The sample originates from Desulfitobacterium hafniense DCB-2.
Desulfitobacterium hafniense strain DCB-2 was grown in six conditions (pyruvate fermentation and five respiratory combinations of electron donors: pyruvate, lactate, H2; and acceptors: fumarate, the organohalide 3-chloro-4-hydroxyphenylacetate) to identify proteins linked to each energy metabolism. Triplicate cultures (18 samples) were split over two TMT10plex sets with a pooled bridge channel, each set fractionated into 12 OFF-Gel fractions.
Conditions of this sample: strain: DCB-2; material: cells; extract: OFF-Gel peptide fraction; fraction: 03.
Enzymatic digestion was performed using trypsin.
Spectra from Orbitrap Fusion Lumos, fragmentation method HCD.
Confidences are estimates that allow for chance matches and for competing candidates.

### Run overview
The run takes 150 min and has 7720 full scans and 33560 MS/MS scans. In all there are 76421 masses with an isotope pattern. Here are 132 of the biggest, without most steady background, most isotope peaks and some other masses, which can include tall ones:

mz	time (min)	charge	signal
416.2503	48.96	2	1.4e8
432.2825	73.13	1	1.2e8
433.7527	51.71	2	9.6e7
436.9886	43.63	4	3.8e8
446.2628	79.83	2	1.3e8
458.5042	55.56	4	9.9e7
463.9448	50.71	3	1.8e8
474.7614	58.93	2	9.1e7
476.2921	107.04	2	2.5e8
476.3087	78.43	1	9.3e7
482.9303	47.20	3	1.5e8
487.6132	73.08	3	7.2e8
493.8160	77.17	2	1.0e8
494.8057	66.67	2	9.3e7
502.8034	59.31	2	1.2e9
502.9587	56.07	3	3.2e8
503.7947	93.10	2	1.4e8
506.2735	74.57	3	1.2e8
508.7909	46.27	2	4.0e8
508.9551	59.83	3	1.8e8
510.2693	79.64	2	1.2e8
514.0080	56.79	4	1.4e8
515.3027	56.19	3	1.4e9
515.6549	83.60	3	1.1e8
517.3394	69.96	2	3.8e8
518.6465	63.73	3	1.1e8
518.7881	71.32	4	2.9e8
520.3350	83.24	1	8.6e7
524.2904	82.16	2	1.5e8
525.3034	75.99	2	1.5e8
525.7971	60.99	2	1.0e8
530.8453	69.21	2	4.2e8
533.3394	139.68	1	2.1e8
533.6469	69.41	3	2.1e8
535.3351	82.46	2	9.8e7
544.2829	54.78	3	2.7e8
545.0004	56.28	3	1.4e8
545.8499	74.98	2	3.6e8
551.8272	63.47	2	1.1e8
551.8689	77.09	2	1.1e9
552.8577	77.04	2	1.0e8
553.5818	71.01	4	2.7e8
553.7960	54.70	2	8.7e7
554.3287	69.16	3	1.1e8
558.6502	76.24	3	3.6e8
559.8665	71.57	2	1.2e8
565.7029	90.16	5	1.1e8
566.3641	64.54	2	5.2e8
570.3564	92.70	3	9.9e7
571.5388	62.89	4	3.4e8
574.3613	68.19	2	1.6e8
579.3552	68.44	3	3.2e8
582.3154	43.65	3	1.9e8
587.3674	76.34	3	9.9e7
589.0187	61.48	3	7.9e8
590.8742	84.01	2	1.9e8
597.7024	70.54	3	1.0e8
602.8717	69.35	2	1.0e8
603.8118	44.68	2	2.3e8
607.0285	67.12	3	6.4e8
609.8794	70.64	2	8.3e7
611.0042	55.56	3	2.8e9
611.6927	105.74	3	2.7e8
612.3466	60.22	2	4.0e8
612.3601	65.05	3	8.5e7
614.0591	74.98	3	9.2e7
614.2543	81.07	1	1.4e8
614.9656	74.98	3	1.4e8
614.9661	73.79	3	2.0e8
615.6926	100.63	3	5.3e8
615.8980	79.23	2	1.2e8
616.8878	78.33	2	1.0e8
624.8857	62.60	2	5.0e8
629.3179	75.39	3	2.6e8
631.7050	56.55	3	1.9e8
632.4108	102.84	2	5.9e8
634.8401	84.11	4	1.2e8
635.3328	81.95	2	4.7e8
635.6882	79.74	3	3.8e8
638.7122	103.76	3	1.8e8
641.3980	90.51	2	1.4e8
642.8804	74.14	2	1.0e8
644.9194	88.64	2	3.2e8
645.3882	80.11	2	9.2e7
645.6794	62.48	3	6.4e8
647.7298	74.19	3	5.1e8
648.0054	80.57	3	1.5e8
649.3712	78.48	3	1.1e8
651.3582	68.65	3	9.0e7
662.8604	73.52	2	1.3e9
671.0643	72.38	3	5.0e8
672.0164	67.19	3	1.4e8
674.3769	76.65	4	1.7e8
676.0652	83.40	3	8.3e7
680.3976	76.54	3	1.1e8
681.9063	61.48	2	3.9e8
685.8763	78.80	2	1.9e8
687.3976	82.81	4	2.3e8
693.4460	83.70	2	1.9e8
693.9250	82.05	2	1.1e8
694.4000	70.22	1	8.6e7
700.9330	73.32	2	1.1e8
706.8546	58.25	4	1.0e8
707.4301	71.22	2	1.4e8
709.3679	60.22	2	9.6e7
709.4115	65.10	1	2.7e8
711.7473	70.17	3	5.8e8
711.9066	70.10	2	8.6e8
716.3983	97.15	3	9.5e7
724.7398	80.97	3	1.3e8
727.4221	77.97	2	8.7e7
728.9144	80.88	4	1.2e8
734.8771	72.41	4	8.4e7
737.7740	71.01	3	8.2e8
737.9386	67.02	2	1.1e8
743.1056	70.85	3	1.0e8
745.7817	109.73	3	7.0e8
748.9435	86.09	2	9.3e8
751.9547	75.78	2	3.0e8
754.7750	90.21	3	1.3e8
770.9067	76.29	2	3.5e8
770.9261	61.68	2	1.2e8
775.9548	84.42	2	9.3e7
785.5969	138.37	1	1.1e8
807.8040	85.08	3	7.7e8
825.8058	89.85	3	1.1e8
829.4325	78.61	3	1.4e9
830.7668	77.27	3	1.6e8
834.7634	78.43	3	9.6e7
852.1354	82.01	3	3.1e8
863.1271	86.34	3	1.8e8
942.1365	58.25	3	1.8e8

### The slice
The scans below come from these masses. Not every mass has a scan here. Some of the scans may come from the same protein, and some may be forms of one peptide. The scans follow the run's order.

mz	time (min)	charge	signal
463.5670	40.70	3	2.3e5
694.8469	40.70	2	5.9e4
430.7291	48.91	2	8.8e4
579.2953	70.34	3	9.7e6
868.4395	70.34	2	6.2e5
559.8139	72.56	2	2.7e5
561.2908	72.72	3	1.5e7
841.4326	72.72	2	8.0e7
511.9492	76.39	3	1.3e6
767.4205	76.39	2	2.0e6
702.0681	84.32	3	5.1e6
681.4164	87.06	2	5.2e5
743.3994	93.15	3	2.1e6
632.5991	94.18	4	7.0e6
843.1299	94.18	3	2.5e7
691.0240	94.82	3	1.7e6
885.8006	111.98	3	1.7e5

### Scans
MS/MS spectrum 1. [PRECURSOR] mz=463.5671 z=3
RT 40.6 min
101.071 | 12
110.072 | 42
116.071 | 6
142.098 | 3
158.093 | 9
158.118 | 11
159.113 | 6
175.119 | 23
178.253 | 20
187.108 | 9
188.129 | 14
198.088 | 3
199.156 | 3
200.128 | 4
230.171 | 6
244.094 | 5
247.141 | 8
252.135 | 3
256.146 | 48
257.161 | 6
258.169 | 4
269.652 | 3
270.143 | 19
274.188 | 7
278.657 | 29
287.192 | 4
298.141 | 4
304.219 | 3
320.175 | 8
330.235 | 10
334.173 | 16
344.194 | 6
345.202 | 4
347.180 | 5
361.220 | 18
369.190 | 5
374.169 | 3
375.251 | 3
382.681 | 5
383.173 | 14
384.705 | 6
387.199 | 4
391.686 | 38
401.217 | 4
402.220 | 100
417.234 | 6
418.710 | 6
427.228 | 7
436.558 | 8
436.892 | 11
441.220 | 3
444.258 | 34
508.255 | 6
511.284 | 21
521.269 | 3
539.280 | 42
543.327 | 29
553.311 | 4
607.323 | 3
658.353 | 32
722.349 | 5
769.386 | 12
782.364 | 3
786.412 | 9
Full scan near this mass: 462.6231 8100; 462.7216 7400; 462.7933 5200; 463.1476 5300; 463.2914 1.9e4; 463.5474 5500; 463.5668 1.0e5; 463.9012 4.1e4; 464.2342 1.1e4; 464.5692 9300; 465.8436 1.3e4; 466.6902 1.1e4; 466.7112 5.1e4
Assigned peaks:
y1+ +R	175.119
y2+ +V	274.188
y3+ +S	361.220
y4+ +M(ox)	508.255
y5+ +V	607.323
y6+ +D	722.349
b1+ +(tmt)-G	287.192
b2+ +D	402.220
b3+ +H	539.280
b3++	270.143
b4++ +Q	334.173
b5+ +D	782.364
b5++	391.686
b6++ +V	441.220
y1-NH3+	158.093
y2-NH3+	257.161
y3-NH3+	344.194
y4-CH4SO+	444.258
y5-CH4SO+	543.327
y6-CH4SO+	658.353
y7-CH4SO+	786.412
b3-H2O+	521.269
b5-H2O++	382.681
b5-NH3++	383.173
a3+	511.284
int(SV-CO)	159.113
int(SV)	187.108
int(QD)	244.094
Imm-Q	101.071
Imm-H	110.072
whole tag	230.171
Peptide call: (tmt)-GDHQDVM(ox)SVR
ID confidence: confident, 99%
Close rivals: none close
Protein: Pyruvate:ferredoxin oxidoreductase (Dhaf_0054, B8FY18)

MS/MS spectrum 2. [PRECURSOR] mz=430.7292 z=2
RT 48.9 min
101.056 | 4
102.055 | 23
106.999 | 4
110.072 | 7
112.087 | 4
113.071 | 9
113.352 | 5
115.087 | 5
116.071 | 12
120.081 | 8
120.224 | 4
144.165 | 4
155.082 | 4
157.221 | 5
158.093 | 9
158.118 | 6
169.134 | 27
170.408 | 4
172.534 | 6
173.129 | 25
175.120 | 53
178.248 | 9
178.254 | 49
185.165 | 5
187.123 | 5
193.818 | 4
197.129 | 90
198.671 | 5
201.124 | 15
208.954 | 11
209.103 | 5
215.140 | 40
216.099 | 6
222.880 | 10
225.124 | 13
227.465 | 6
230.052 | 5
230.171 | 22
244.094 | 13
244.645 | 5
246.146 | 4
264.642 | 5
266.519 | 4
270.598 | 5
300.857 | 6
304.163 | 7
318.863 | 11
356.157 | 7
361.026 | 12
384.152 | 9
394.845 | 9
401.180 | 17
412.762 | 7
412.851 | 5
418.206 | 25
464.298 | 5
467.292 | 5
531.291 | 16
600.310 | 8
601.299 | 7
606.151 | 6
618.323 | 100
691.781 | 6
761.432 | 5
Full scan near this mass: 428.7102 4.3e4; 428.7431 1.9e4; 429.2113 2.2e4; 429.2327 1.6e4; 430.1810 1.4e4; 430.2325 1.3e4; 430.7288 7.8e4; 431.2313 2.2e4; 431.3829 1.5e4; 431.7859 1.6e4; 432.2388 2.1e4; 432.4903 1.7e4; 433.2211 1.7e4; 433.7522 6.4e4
Assigned peaks:
y1+ +R	175.120
y2+ +E	304.163
y3+ +N	418.206
y4+ +I	531.291
y5+ +S	618.323
y1-NH3+	158.093
y3-NH3+	401.180
y5-H2O+	600.310
y5-NH3+	601.299
b2-H2O+	225.124
a1+	102.055
a2+	215.140
Imm-R-NH3	112.087
Peptide call: (ac)-SLSINER
ID confidence: confident, 99%
Close rivals: none close
Protein: Nitrite and sulphite reductase 4Fe-4S region (Dhaf_0868, B8FX45)

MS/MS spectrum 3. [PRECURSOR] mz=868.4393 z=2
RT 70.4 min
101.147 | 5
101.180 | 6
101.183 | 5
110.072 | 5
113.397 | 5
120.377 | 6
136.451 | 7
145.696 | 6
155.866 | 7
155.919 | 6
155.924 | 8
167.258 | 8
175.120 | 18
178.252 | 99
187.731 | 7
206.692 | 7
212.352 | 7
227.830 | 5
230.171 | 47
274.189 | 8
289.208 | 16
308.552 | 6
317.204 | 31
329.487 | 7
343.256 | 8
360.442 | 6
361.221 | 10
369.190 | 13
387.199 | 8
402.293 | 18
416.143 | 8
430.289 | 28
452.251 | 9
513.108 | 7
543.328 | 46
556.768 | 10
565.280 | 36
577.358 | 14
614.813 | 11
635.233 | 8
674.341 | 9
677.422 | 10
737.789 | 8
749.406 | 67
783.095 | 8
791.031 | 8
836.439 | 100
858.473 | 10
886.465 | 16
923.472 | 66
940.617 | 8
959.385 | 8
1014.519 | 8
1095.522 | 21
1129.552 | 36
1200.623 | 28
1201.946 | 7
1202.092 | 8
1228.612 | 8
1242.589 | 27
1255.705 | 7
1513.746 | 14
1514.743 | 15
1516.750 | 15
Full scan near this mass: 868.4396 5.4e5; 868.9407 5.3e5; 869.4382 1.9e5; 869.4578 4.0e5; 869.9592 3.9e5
Relative to scan 1, the neutral mass is about 347.18 Da heavier. Shared peaks include scan 1's y1+, y2+ and y3+. Moved by the same mass, divided by the ion's charge: that scan's b2+ to 749.406 (b5+ here), b3+ to 886.465 (b6+ here), b5+ to 1129.552 (b8+ here), b5++ to 565.280 (b8++ here), b6++ to 614.813 (b9++ here).
Assigned peaks:
y1+ +R	175.120
y2+ +V	274.189
y3+ +S	361.221
b1+ +(tmt)-S	317.204
b2+ +I	430.289
b3+ +F	577.358
b5+ +GD	749.406
b6+ +H	886.465
b7+ +Q	1014.519
b8+ +D	1129.552
b8++	565.280
b9+ +V	1228.612
b9++	614.813
y5-CH4SO+	543.328
y8-CH4SO+	923.472
y10-CH4SO+	1095.522
y11-CH4SO+	1242.589
b8-NH3++	556.768
a1+	289.208
a2+	402.293
a6+	858.473
a9+	1200.623
parent-CH4SO++	836.439
Imm-H	110.072
whole tag	230.171
Peptide call: (tmt)-SIFGDHQDVM(ox)SVR
ID confidence: confident, 99%
Close rivals: none close
Protein: Pyruvate:ferredoxin oxidoreductase (Dhaf_0054, B8FY18)

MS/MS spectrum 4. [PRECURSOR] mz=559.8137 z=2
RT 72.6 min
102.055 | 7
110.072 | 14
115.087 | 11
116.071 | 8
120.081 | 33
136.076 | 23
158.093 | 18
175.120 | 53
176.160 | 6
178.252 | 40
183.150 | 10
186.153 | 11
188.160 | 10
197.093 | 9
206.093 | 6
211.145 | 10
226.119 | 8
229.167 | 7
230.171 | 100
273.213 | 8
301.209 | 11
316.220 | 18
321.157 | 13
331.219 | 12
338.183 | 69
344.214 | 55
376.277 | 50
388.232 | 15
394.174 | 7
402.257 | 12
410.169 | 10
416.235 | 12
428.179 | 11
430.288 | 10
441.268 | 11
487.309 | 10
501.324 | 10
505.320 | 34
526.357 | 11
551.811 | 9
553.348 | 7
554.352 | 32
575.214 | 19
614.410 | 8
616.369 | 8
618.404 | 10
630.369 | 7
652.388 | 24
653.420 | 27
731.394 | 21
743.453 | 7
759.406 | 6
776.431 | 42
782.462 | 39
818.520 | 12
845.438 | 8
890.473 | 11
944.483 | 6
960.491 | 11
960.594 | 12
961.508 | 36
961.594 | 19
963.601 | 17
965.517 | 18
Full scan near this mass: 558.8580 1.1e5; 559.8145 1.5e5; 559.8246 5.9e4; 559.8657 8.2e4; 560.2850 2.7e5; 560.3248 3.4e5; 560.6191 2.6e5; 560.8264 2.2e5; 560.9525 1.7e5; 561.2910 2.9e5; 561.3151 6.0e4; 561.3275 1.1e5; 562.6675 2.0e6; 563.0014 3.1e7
Assigned peaks:
y1+ +R	175.120
y3+ +NV	388.232
b1+ +(tmt)-T	331.219
b2+ +V	430.288
b3+ +W	616.369
b4+ +D	731.394
b5+ +N	845.438
y1-NH3+	158.093
whole tag	230.171
Peptide call: (tmt)-TVWDNVR
ID confidence: probable, 90%
Close rivals: none close
Protein: ABC transporter related (Dhaf_2657, B8FW71)

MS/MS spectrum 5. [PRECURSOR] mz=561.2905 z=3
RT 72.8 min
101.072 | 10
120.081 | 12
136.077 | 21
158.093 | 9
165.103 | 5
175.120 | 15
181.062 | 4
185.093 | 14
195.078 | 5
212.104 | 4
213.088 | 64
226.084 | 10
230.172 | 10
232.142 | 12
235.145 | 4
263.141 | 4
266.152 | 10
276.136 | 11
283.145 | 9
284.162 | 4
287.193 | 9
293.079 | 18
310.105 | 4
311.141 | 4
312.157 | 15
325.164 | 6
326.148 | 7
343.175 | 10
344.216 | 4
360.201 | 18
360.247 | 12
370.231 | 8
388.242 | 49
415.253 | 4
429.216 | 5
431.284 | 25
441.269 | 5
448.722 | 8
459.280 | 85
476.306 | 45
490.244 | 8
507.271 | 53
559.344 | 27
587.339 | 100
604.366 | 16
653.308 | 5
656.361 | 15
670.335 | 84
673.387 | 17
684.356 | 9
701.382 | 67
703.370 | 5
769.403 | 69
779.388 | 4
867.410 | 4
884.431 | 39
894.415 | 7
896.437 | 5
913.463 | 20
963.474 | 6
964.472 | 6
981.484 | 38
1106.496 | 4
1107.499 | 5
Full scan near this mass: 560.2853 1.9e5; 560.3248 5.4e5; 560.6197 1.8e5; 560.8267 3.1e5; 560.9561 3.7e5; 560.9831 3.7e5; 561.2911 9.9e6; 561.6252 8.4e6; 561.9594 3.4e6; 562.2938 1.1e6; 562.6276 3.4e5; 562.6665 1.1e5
Assigned peaks:
y1+ +R	175.120
y2+ +G	232.142
y3+ +Q	360.201
y4+ +F	507.271
y5+ +Y	670.335
y6+ +V	769.403
y7+ +D	884.431
y8+ +P	981.484
b1+ +(tmt)-G	287.193
b2+ +T	388.242
b3+ +A	459.280
b4+ +Q	587.339
b5+ +N	701.382
b7+ +PD	913.463
y1-NH3+	158.093
y3-NH3+	343.175
y4-NH3+	490.244
y5-NH3+	653.308
y7-NH3+	867.410
y8-H2O+	963.474
b2-H2O+	370.231
b3-H2O+	441.269
b5-NH3+	684.356
b7-NH3+	896.437
a2+	360.247
a3+	431.284
a4+	559.344
a5+	673.387
int(PD-CO)	185.093
int(NP)	212.104
int(PD)	213.088
int(VY-CO)	235.145
int(VY)	263.141
int(FQ)	276.136
int(YF-CO)	283.145
int(YF)	311.141
int(PDV)	312.157
Imm-Q	101.072
Imm-F	120.081
Imm-Y	136.077
whole tag	230.172
y8-H2O+ isotope	964.472
Peptide call: (tmt)-GTAQNPDVYFQGR
ID confidence: confident, 99%
Close rivals: none close
Protein: Pyruvate:ferredoxin oxidoreductase (Dhaf_0054, B8FY18)

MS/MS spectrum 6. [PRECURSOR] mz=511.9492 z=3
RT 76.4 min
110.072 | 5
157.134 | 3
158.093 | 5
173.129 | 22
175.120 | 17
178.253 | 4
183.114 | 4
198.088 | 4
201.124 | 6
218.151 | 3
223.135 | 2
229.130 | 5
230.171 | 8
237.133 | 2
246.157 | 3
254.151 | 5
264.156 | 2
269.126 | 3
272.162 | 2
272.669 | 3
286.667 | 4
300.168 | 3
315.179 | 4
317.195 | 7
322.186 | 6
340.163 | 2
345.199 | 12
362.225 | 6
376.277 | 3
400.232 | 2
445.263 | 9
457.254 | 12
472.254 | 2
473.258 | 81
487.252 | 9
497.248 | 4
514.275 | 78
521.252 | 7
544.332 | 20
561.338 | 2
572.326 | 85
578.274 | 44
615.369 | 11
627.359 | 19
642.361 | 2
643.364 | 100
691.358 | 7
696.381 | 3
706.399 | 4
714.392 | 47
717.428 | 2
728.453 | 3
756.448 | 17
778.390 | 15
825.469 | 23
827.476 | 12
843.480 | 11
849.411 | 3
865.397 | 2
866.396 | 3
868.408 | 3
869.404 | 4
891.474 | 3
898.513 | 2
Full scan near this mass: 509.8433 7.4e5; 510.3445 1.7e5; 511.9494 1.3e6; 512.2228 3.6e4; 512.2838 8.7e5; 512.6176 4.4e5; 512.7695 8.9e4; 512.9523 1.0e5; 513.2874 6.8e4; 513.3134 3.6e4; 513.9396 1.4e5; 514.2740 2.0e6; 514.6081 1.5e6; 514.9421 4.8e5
Assigned peaks:
y1+ +R	175.120
y2+ +A	246.157
y3+ +A	317.195
y5+ +GM(ox)	521.252
y6+ +G	578.274
y7+ +L	691.358
y8+ +S	778.390
y9+ +I	891.474
b1+ +(tmt)-D	345.199
b2+ +Q	473.258
b3+ +V	572.326
b4+ +A	643.364
b5+ +I	756.448
b6+ +S	843.480
y1-NH3+	158.093
y2-NH3+	229.130
y3-NH3+	300.168
y4-CH4SO+	400.232
y5-CH4SO+	457.254
y6-CH4SO+	514.275
y7-CH4SO+	627.359
y8-CH4SO+	714.392
y9-CH4SO+	827.476
y10-CH4SO+	898.513
b6-H2O+	825.469
a2+	445.263
a3+	544.332
a4+	615.369
a5+	728.453
int(IS-CO)	173.129
int(IS-H2O)	183.114
int(IS)	201.124
int(AIS-H2O)	254.151
int(AIS)	272.162
whole tag	230.171
Peptide call: (tmt)-DQVAISLGGM(ox)AAR
ID confidence: confident, 99%
Close rivals: none close
Protein: Nitrite and sulphite reductase 4Fe-4S region (Dhaf_0868, B8FX45)

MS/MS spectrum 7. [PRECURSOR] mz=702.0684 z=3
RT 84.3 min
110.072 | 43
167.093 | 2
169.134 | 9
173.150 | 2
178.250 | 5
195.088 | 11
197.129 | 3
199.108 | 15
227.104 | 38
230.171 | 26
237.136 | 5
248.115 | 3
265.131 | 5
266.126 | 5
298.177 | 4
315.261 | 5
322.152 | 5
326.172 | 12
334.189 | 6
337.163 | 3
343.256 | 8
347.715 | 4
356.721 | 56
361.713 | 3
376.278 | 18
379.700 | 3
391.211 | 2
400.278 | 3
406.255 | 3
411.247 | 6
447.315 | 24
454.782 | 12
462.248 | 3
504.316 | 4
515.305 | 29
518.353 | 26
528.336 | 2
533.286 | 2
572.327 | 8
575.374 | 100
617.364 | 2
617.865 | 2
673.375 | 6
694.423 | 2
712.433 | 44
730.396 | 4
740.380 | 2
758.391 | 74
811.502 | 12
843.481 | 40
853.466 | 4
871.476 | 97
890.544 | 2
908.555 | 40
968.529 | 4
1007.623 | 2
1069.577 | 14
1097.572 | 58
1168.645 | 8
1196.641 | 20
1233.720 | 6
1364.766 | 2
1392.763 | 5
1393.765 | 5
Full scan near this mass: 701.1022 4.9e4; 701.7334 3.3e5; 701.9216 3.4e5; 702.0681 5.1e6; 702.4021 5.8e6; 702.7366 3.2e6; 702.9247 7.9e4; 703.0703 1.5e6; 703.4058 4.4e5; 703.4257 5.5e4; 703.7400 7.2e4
Assigned peaks:
y1+ +K(tmt)	376.278
y2+ +A	447.315
y3+ +A	518.353
y4+ +G	575.374
y5+ +H	712.433
y5++	356.721
y6+ +V	811.502
y6++	406.255
y7+ +P	908.555
y7++	454.782
y8+ +V	1007.623
y8++	504.316
y10+ +PE	1233.720
y10++	617.364
b1+ +(tmt)-L	343.256
b2+ +G	400.278
b3+ +D	515.305
b4+ +G	572.327
b6+ +EG	758.391
b7+ +L	871.476
b8+ +P	968.529
b9+ +E	1097.572
b10+ +V	1196.641
b12+ +PV	1392.763
b6-H2O+	740.380
b7-H2O+	853.466
a1+	315.261
a6+	730.396
a7+	843.481
a9+	1069.577
a10+	1168.645
a12+	1364.766
int(HG-CO)	167.093
int(VP-CO)	169.134
int(HG)	195.088
int(VP)	197.129
int(PE-CO)	199.108
int(PE)	227.104
int(VH)	237.136
int(HGA)	266.126
int(PEV)	326.172
int(PVH)	334.189
int(HGAA)	337.163
int(PVHG)	391.211
int(PVHGA)	462.248
int(PVHGAA)	533.286
Imm-H	110.072
whole tag	230.171
y10++ isotope	617.865
b12+ isotope	1393.765
Peptide call: (tmt)-LGDGEGLPEVPVHGAAK(tmt)
ID confidence: confident, 99%
Close rivals: none close
Protein: NADH-quinone oxidoreductase subunit N (nuoN, B8FRJ7)

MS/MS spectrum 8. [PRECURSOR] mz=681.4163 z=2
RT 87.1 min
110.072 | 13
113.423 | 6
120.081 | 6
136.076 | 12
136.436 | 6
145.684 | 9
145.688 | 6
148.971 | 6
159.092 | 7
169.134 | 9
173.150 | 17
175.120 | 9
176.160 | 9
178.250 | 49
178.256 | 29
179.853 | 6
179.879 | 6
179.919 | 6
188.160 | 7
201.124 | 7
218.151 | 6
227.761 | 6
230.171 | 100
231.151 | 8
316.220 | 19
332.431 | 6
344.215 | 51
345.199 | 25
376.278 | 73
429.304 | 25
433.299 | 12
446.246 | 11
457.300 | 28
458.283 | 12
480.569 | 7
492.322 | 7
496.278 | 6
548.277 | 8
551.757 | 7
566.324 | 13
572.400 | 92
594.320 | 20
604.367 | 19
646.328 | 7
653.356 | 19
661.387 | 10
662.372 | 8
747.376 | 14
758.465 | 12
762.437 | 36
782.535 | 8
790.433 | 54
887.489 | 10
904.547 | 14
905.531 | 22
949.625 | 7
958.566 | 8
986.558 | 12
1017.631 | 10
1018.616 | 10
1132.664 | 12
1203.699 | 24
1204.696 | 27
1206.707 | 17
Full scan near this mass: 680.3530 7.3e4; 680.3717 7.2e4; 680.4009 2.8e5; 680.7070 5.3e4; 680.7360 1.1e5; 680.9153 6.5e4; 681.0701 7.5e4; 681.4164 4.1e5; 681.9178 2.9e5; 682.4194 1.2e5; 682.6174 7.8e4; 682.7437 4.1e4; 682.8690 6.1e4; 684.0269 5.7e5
Assigned peaks:
y1+ +K(tmt)	376.278
y3+ +PV	572.400
y5+ +GQ(deam)	758.465
y6+ +F	905.531
y7+ +I	1018.616
b1+ +(tmt)-N	344.215
b2+ +I	457.300
b3+ +F	604.367
b4+ +G	661.387
b5+ +Q(deam)	790.433
b6+ +P	887.489
b7+ +V	986.558
a1+	316.220
a2+	429.304
a5+	762.437
a7+	958.566
Imm-F	120.081
whole tag	230.171
Peptide call: (tmt)-NIFGQ(deam)PVK(tmt)
ID confidence: confident, 98%
Close rivals: none close
Protein: Pyruvate:ferredoxin oxidoreductase (Dhaf_0054, B8FY18)

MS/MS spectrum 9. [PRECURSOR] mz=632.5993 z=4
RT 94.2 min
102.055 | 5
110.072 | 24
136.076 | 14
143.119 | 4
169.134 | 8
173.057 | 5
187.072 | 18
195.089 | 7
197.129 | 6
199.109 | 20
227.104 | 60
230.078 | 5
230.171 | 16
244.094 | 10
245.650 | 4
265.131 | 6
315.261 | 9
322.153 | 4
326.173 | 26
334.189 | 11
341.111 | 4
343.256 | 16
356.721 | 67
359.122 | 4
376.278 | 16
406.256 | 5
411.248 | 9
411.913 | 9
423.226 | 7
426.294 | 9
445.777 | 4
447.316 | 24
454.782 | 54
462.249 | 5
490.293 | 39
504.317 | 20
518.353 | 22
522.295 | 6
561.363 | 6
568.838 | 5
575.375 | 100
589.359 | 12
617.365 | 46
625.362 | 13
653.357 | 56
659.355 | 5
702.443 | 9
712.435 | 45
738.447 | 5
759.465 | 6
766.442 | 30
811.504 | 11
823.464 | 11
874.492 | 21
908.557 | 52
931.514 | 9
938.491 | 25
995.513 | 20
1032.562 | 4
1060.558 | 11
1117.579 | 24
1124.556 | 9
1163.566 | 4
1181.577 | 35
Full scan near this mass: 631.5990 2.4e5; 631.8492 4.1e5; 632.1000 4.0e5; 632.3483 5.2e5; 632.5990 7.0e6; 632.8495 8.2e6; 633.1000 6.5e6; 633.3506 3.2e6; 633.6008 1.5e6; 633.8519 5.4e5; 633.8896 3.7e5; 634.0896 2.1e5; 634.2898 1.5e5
Against scan 7, the neutral mass is about 423.18 Da heavier. Recurring here: that scan's y5+, y5++, y6+, y6++, y7+, y7++, y8++ and y10++. Moved by the same mass: that scan's b2+ to 823.464 (b5+ here), b3+ to 938.491 (b6+ here), b4+ to 995.513 (b7+ here), b6+ to 1181.577 (b9+ here).
Assigned peaks:
y1+ +K(tmt)	376.278
y2+ +A	447.316
y3+ +A	518.353
y4+ +G	575.375
y5+ +H	712.435
y5++	356.721
y6+ +V	811.504
y6++	406.256
y7+ +P	908.557
y7++	454.782
y8++ +V	504.317
y9++ +E	568.838
y10++ +P	617.365
y10+++	411.913
b1+ +(tmt)-I	343.256
b2+ +M(ox)	490.293
b3+ +Y	653.357
b4+ +L	766.442
b5+ +G	823.464
b6+ +D	938.491
b7+ +G	995.513
b8+ +E	1124.556
b9+ +G	1181.577
b2-CH4SO+	426.294
b3-CH4SO+	589.359
b4-CH4SO+	702.443
b5-CH4SO+	759.465
b6-CH4SO+	874.492
b7-CH4SO+	931.514
b8-CH4SO+	1060.558
b9-CH4SO+	1117.579
b9-H2O+	1163.566
a1+	315.261
a3+	625.362
a4+	738.447
int(VP-CO)	169.134
int(GD)	173.057
int(GE)	187.072
int(HG)	195.089
int(VP)	197.129
int(PE-CO)	199.109
int(PE)	227.104
int(GDG)	230.078
int(GEG)	244.094
int(PEV)	326.173
int(PVH)	334.189
int(GDGE)	359.122
int(PEVP)	423.226
int(PVHGA)	462.249
int(PEVPV)	522.295
int(PEVPVH)	659.355
Imm-E	102.055
Imm-H	110.072
Imm-Y	136.076
whole tag	230.171
Peptide call: (tmt)-IM(ox)YLGDGEGLPEVPVHGAAK(tmt)
ID confidence: confident, 99%
Close rivals: none close
Protein: NADH-quinone oxidoreductase subunit N (nuoN, B8FRJ7)

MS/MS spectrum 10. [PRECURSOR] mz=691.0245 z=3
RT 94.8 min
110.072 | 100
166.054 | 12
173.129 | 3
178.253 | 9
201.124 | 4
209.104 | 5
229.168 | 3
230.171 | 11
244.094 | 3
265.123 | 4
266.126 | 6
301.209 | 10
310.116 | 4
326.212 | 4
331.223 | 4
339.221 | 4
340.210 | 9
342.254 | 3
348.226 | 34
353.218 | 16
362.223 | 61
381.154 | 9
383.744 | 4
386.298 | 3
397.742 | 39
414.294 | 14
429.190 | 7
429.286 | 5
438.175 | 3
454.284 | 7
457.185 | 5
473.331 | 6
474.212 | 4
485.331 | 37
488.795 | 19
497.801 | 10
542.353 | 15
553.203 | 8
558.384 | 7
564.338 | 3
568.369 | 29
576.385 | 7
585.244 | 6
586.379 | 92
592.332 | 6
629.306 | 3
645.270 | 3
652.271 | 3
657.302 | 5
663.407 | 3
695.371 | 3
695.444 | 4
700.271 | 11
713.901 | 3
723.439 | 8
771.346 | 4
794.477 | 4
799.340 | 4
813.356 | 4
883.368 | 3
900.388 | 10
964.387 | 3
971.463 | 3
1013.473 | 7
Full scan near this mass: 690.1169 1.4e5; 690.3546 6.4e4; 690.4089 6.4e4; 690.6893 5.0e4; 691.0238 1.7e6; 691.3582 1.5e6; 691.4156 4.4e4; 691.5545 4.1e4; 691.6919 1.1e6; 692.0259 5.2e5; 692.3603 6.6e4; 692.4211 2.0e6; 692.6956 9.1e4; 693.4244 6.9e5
Assigned peaks:
y1+ +M(ox)	166.054
y2+ +V	265.123
y5+ +HQD	645.270
y8+ +FGD	964.387
b1+ +(tmt)-A	301.209
b2+ +L	414.294
b3+ +A	485.331
b4+ +T	586.379
b5+ +H	723.439
b5++	362.223
b6+ +A	794.477
b6++	397.742
b7++ +L	454.284
b8++ +S	497.801
b12++	713.901
y2-CH4SO+	201.124
y8-CH4SO+	900.388
y9-CH4SO+	1013.473
b4-H2O+	568.369
b5-H2O++	353.218
b8-H2O++	488.795
a2+	386.298
a4+	558.384
a5+	695.444
int(HA)	209.104
int(QD)	244.094
int(HQ)	266.126
int(GDH)	310.116
int(DHQ)	381.154
int(GDHQ)	438.175
int(FGDH)	457.185
Imm-H	110.072
whole tag	230.171
Peptide call: (tmt)-ALATHALSIFGDHQDVM(ox)
ID confidence: confident, 98%
Close rivals: none close
Protein: Pyruvate:ferredoxin oxidoreductase (Dhaf_0054, B8FY18)

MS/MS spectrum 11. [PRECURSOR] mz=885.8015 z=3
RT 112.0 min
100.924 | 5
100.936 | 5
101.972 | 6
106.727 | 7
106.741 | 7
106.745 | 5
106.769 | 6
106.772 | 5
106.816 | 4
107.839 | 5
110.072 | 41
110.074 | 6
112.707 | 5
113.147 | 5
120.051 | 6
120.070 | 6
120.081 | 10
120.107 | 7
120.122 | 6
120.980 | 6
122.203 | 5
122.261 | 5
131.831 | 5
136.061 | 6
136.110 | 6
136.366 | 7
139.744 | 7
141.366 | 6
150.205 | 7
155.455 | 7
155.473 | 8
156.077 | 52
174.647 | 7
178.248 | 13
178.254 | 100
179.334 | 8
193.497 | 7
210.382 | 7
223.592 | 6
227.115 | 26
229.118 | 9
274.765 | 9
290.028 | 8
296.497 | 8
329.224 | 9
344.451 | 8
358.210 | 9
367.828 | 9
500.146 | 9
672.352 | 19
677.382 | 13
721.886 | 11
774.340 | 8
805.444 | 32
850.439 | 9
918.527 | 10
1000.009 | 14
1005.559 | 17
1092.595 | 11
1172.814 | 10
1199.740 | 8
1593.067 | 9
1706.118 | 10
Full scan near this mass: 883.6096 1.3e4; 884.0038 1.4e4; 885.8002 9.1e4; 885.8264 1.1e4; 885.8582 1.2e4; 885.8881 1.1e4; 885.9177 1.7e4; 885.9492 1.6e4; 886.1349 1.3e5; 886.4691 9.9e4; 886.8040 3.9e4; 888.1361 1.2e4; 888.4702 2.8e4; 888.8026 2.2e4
Assigned peaks:
y1+ +H	156.077
y2+ +A	227.115
b5+	677.382
b6+ +Q	805.444
b7+ +L	918.527
b8+ +S	1005.559
b9+ +S	1092.595
b11++ +HN	672.352
b12++ +V	721.886
b14++ +QE	850.439
b17++ +ALD	1000.009
Imm-H	110.072
Imm-F	120.081
Peptide call: (tmt)-ATGFAQLSSHNVQEALDLGFIAH
ID confidence: confident, 99%
Close rivals: none close
Protein: Pyruvate:ferredoxin oxidoreductase (Dhaf_0054, B8FY18)

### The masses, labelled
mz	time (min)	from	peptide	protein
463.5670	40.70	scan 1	(tmt)-GDHQDVM(ox)SVR	Pyruvate:ferredoxin oxidoreductase (B8FY18)
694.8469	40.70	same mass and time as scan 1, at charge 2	(tmt)-GDHQDVM(ox)SVR	Pyruvate:ferredoxin oxidoreductase (B8FY18)
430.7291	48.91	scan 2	(ac)-SLSINER	Nitrite and sulphite reductase 4Fe-4S region (B8FX45)
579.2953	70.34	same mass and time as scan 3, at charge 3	(tmt)-SIFGDHQDVM(ox)SVR	Pyruvate:ferredoxin oxidoreductase (B8FY18)
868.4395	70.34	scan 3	(tmt)-SIFGDHQDVM(ox)SVR	Pyruvate:ferredoxin oxidoreductase (B8FY18)
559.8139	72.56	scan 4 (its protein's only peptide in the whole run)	(tmt)-TVWDNVR	ABC transporter related (B8FW71) (rests on one peptide)
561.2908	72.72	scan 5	(tmt)-GTAQNPDVYFQGR	Pyruvate:ferredoxin oxidoreductase (B8FY18)
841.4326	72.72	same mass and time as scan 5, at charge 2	(tmt)-GTAQNPDVYFQGR	Pyruvate:ferredoxin oxidoreductase (B8FY18)
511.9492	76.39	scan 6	(tmt)-DQVAISLGGM(ox)AAR	Nitrite and sulphite reductase 4Fe-4S region (B8FX45)
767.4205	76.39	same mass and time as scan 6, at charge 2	(tmt)-DQVAISLGGM(ox)AAR	Nitrite and sulphite reductase 4Fe-4S region (B8FX45)
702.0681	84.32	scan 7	(tmt)-LGDGEGLPEVPVHGAAK(tmt)	nuoN
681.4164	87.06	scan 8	(tmt)-NIFGQ(deam)PVK(tmt)	Pyruvate:ferredoxin oxidoreductase (B8FY18)
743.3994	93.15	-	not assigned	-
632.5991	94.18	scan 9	(tmt)-IM(ox)YLGDGEGLPEVPVHGAAK(tmt)	nuoN
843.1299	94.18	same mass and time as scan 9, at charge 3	(tmt)-IM(ox)YLGDGEGLPEVPVHGAAK(tmt)	nuoN
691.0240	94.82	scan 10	(tmt)-ALATHALSIFGDHQDVM(ox)	Pyruvate:ferredoxin oxidoreductase (B8FY18)
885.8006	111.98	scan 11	(tmt)-ATGFAQLSSHNVQEALDLGFIAH	Pyruvate:ferredoxin oxidoreductase (B8FY18)

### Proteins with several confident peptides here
- Scans 1, 3, 5, 8, 10 and 11: 6 peptides of Pyruvate:ferredoxin oxidoreductase (Dhaf_0054, B8FY18). These scans cover residues 49-56, 114-156 and 216-228 of its 1176 residues.
- Scans 2 and 6: 2 peptides of Nitrite and sulphite reductase 4Fe-4S region (Dhaf_0868, B8FX45). These scans cover residues 2-8 and 284-296 of its 352 residues.
- Scans 7 and 9: 2 peptides of NADH-quinone oxidoreductase subunit N (nuoN, B8FRJ7). These scans cover residues 444-463 of its 496 residues.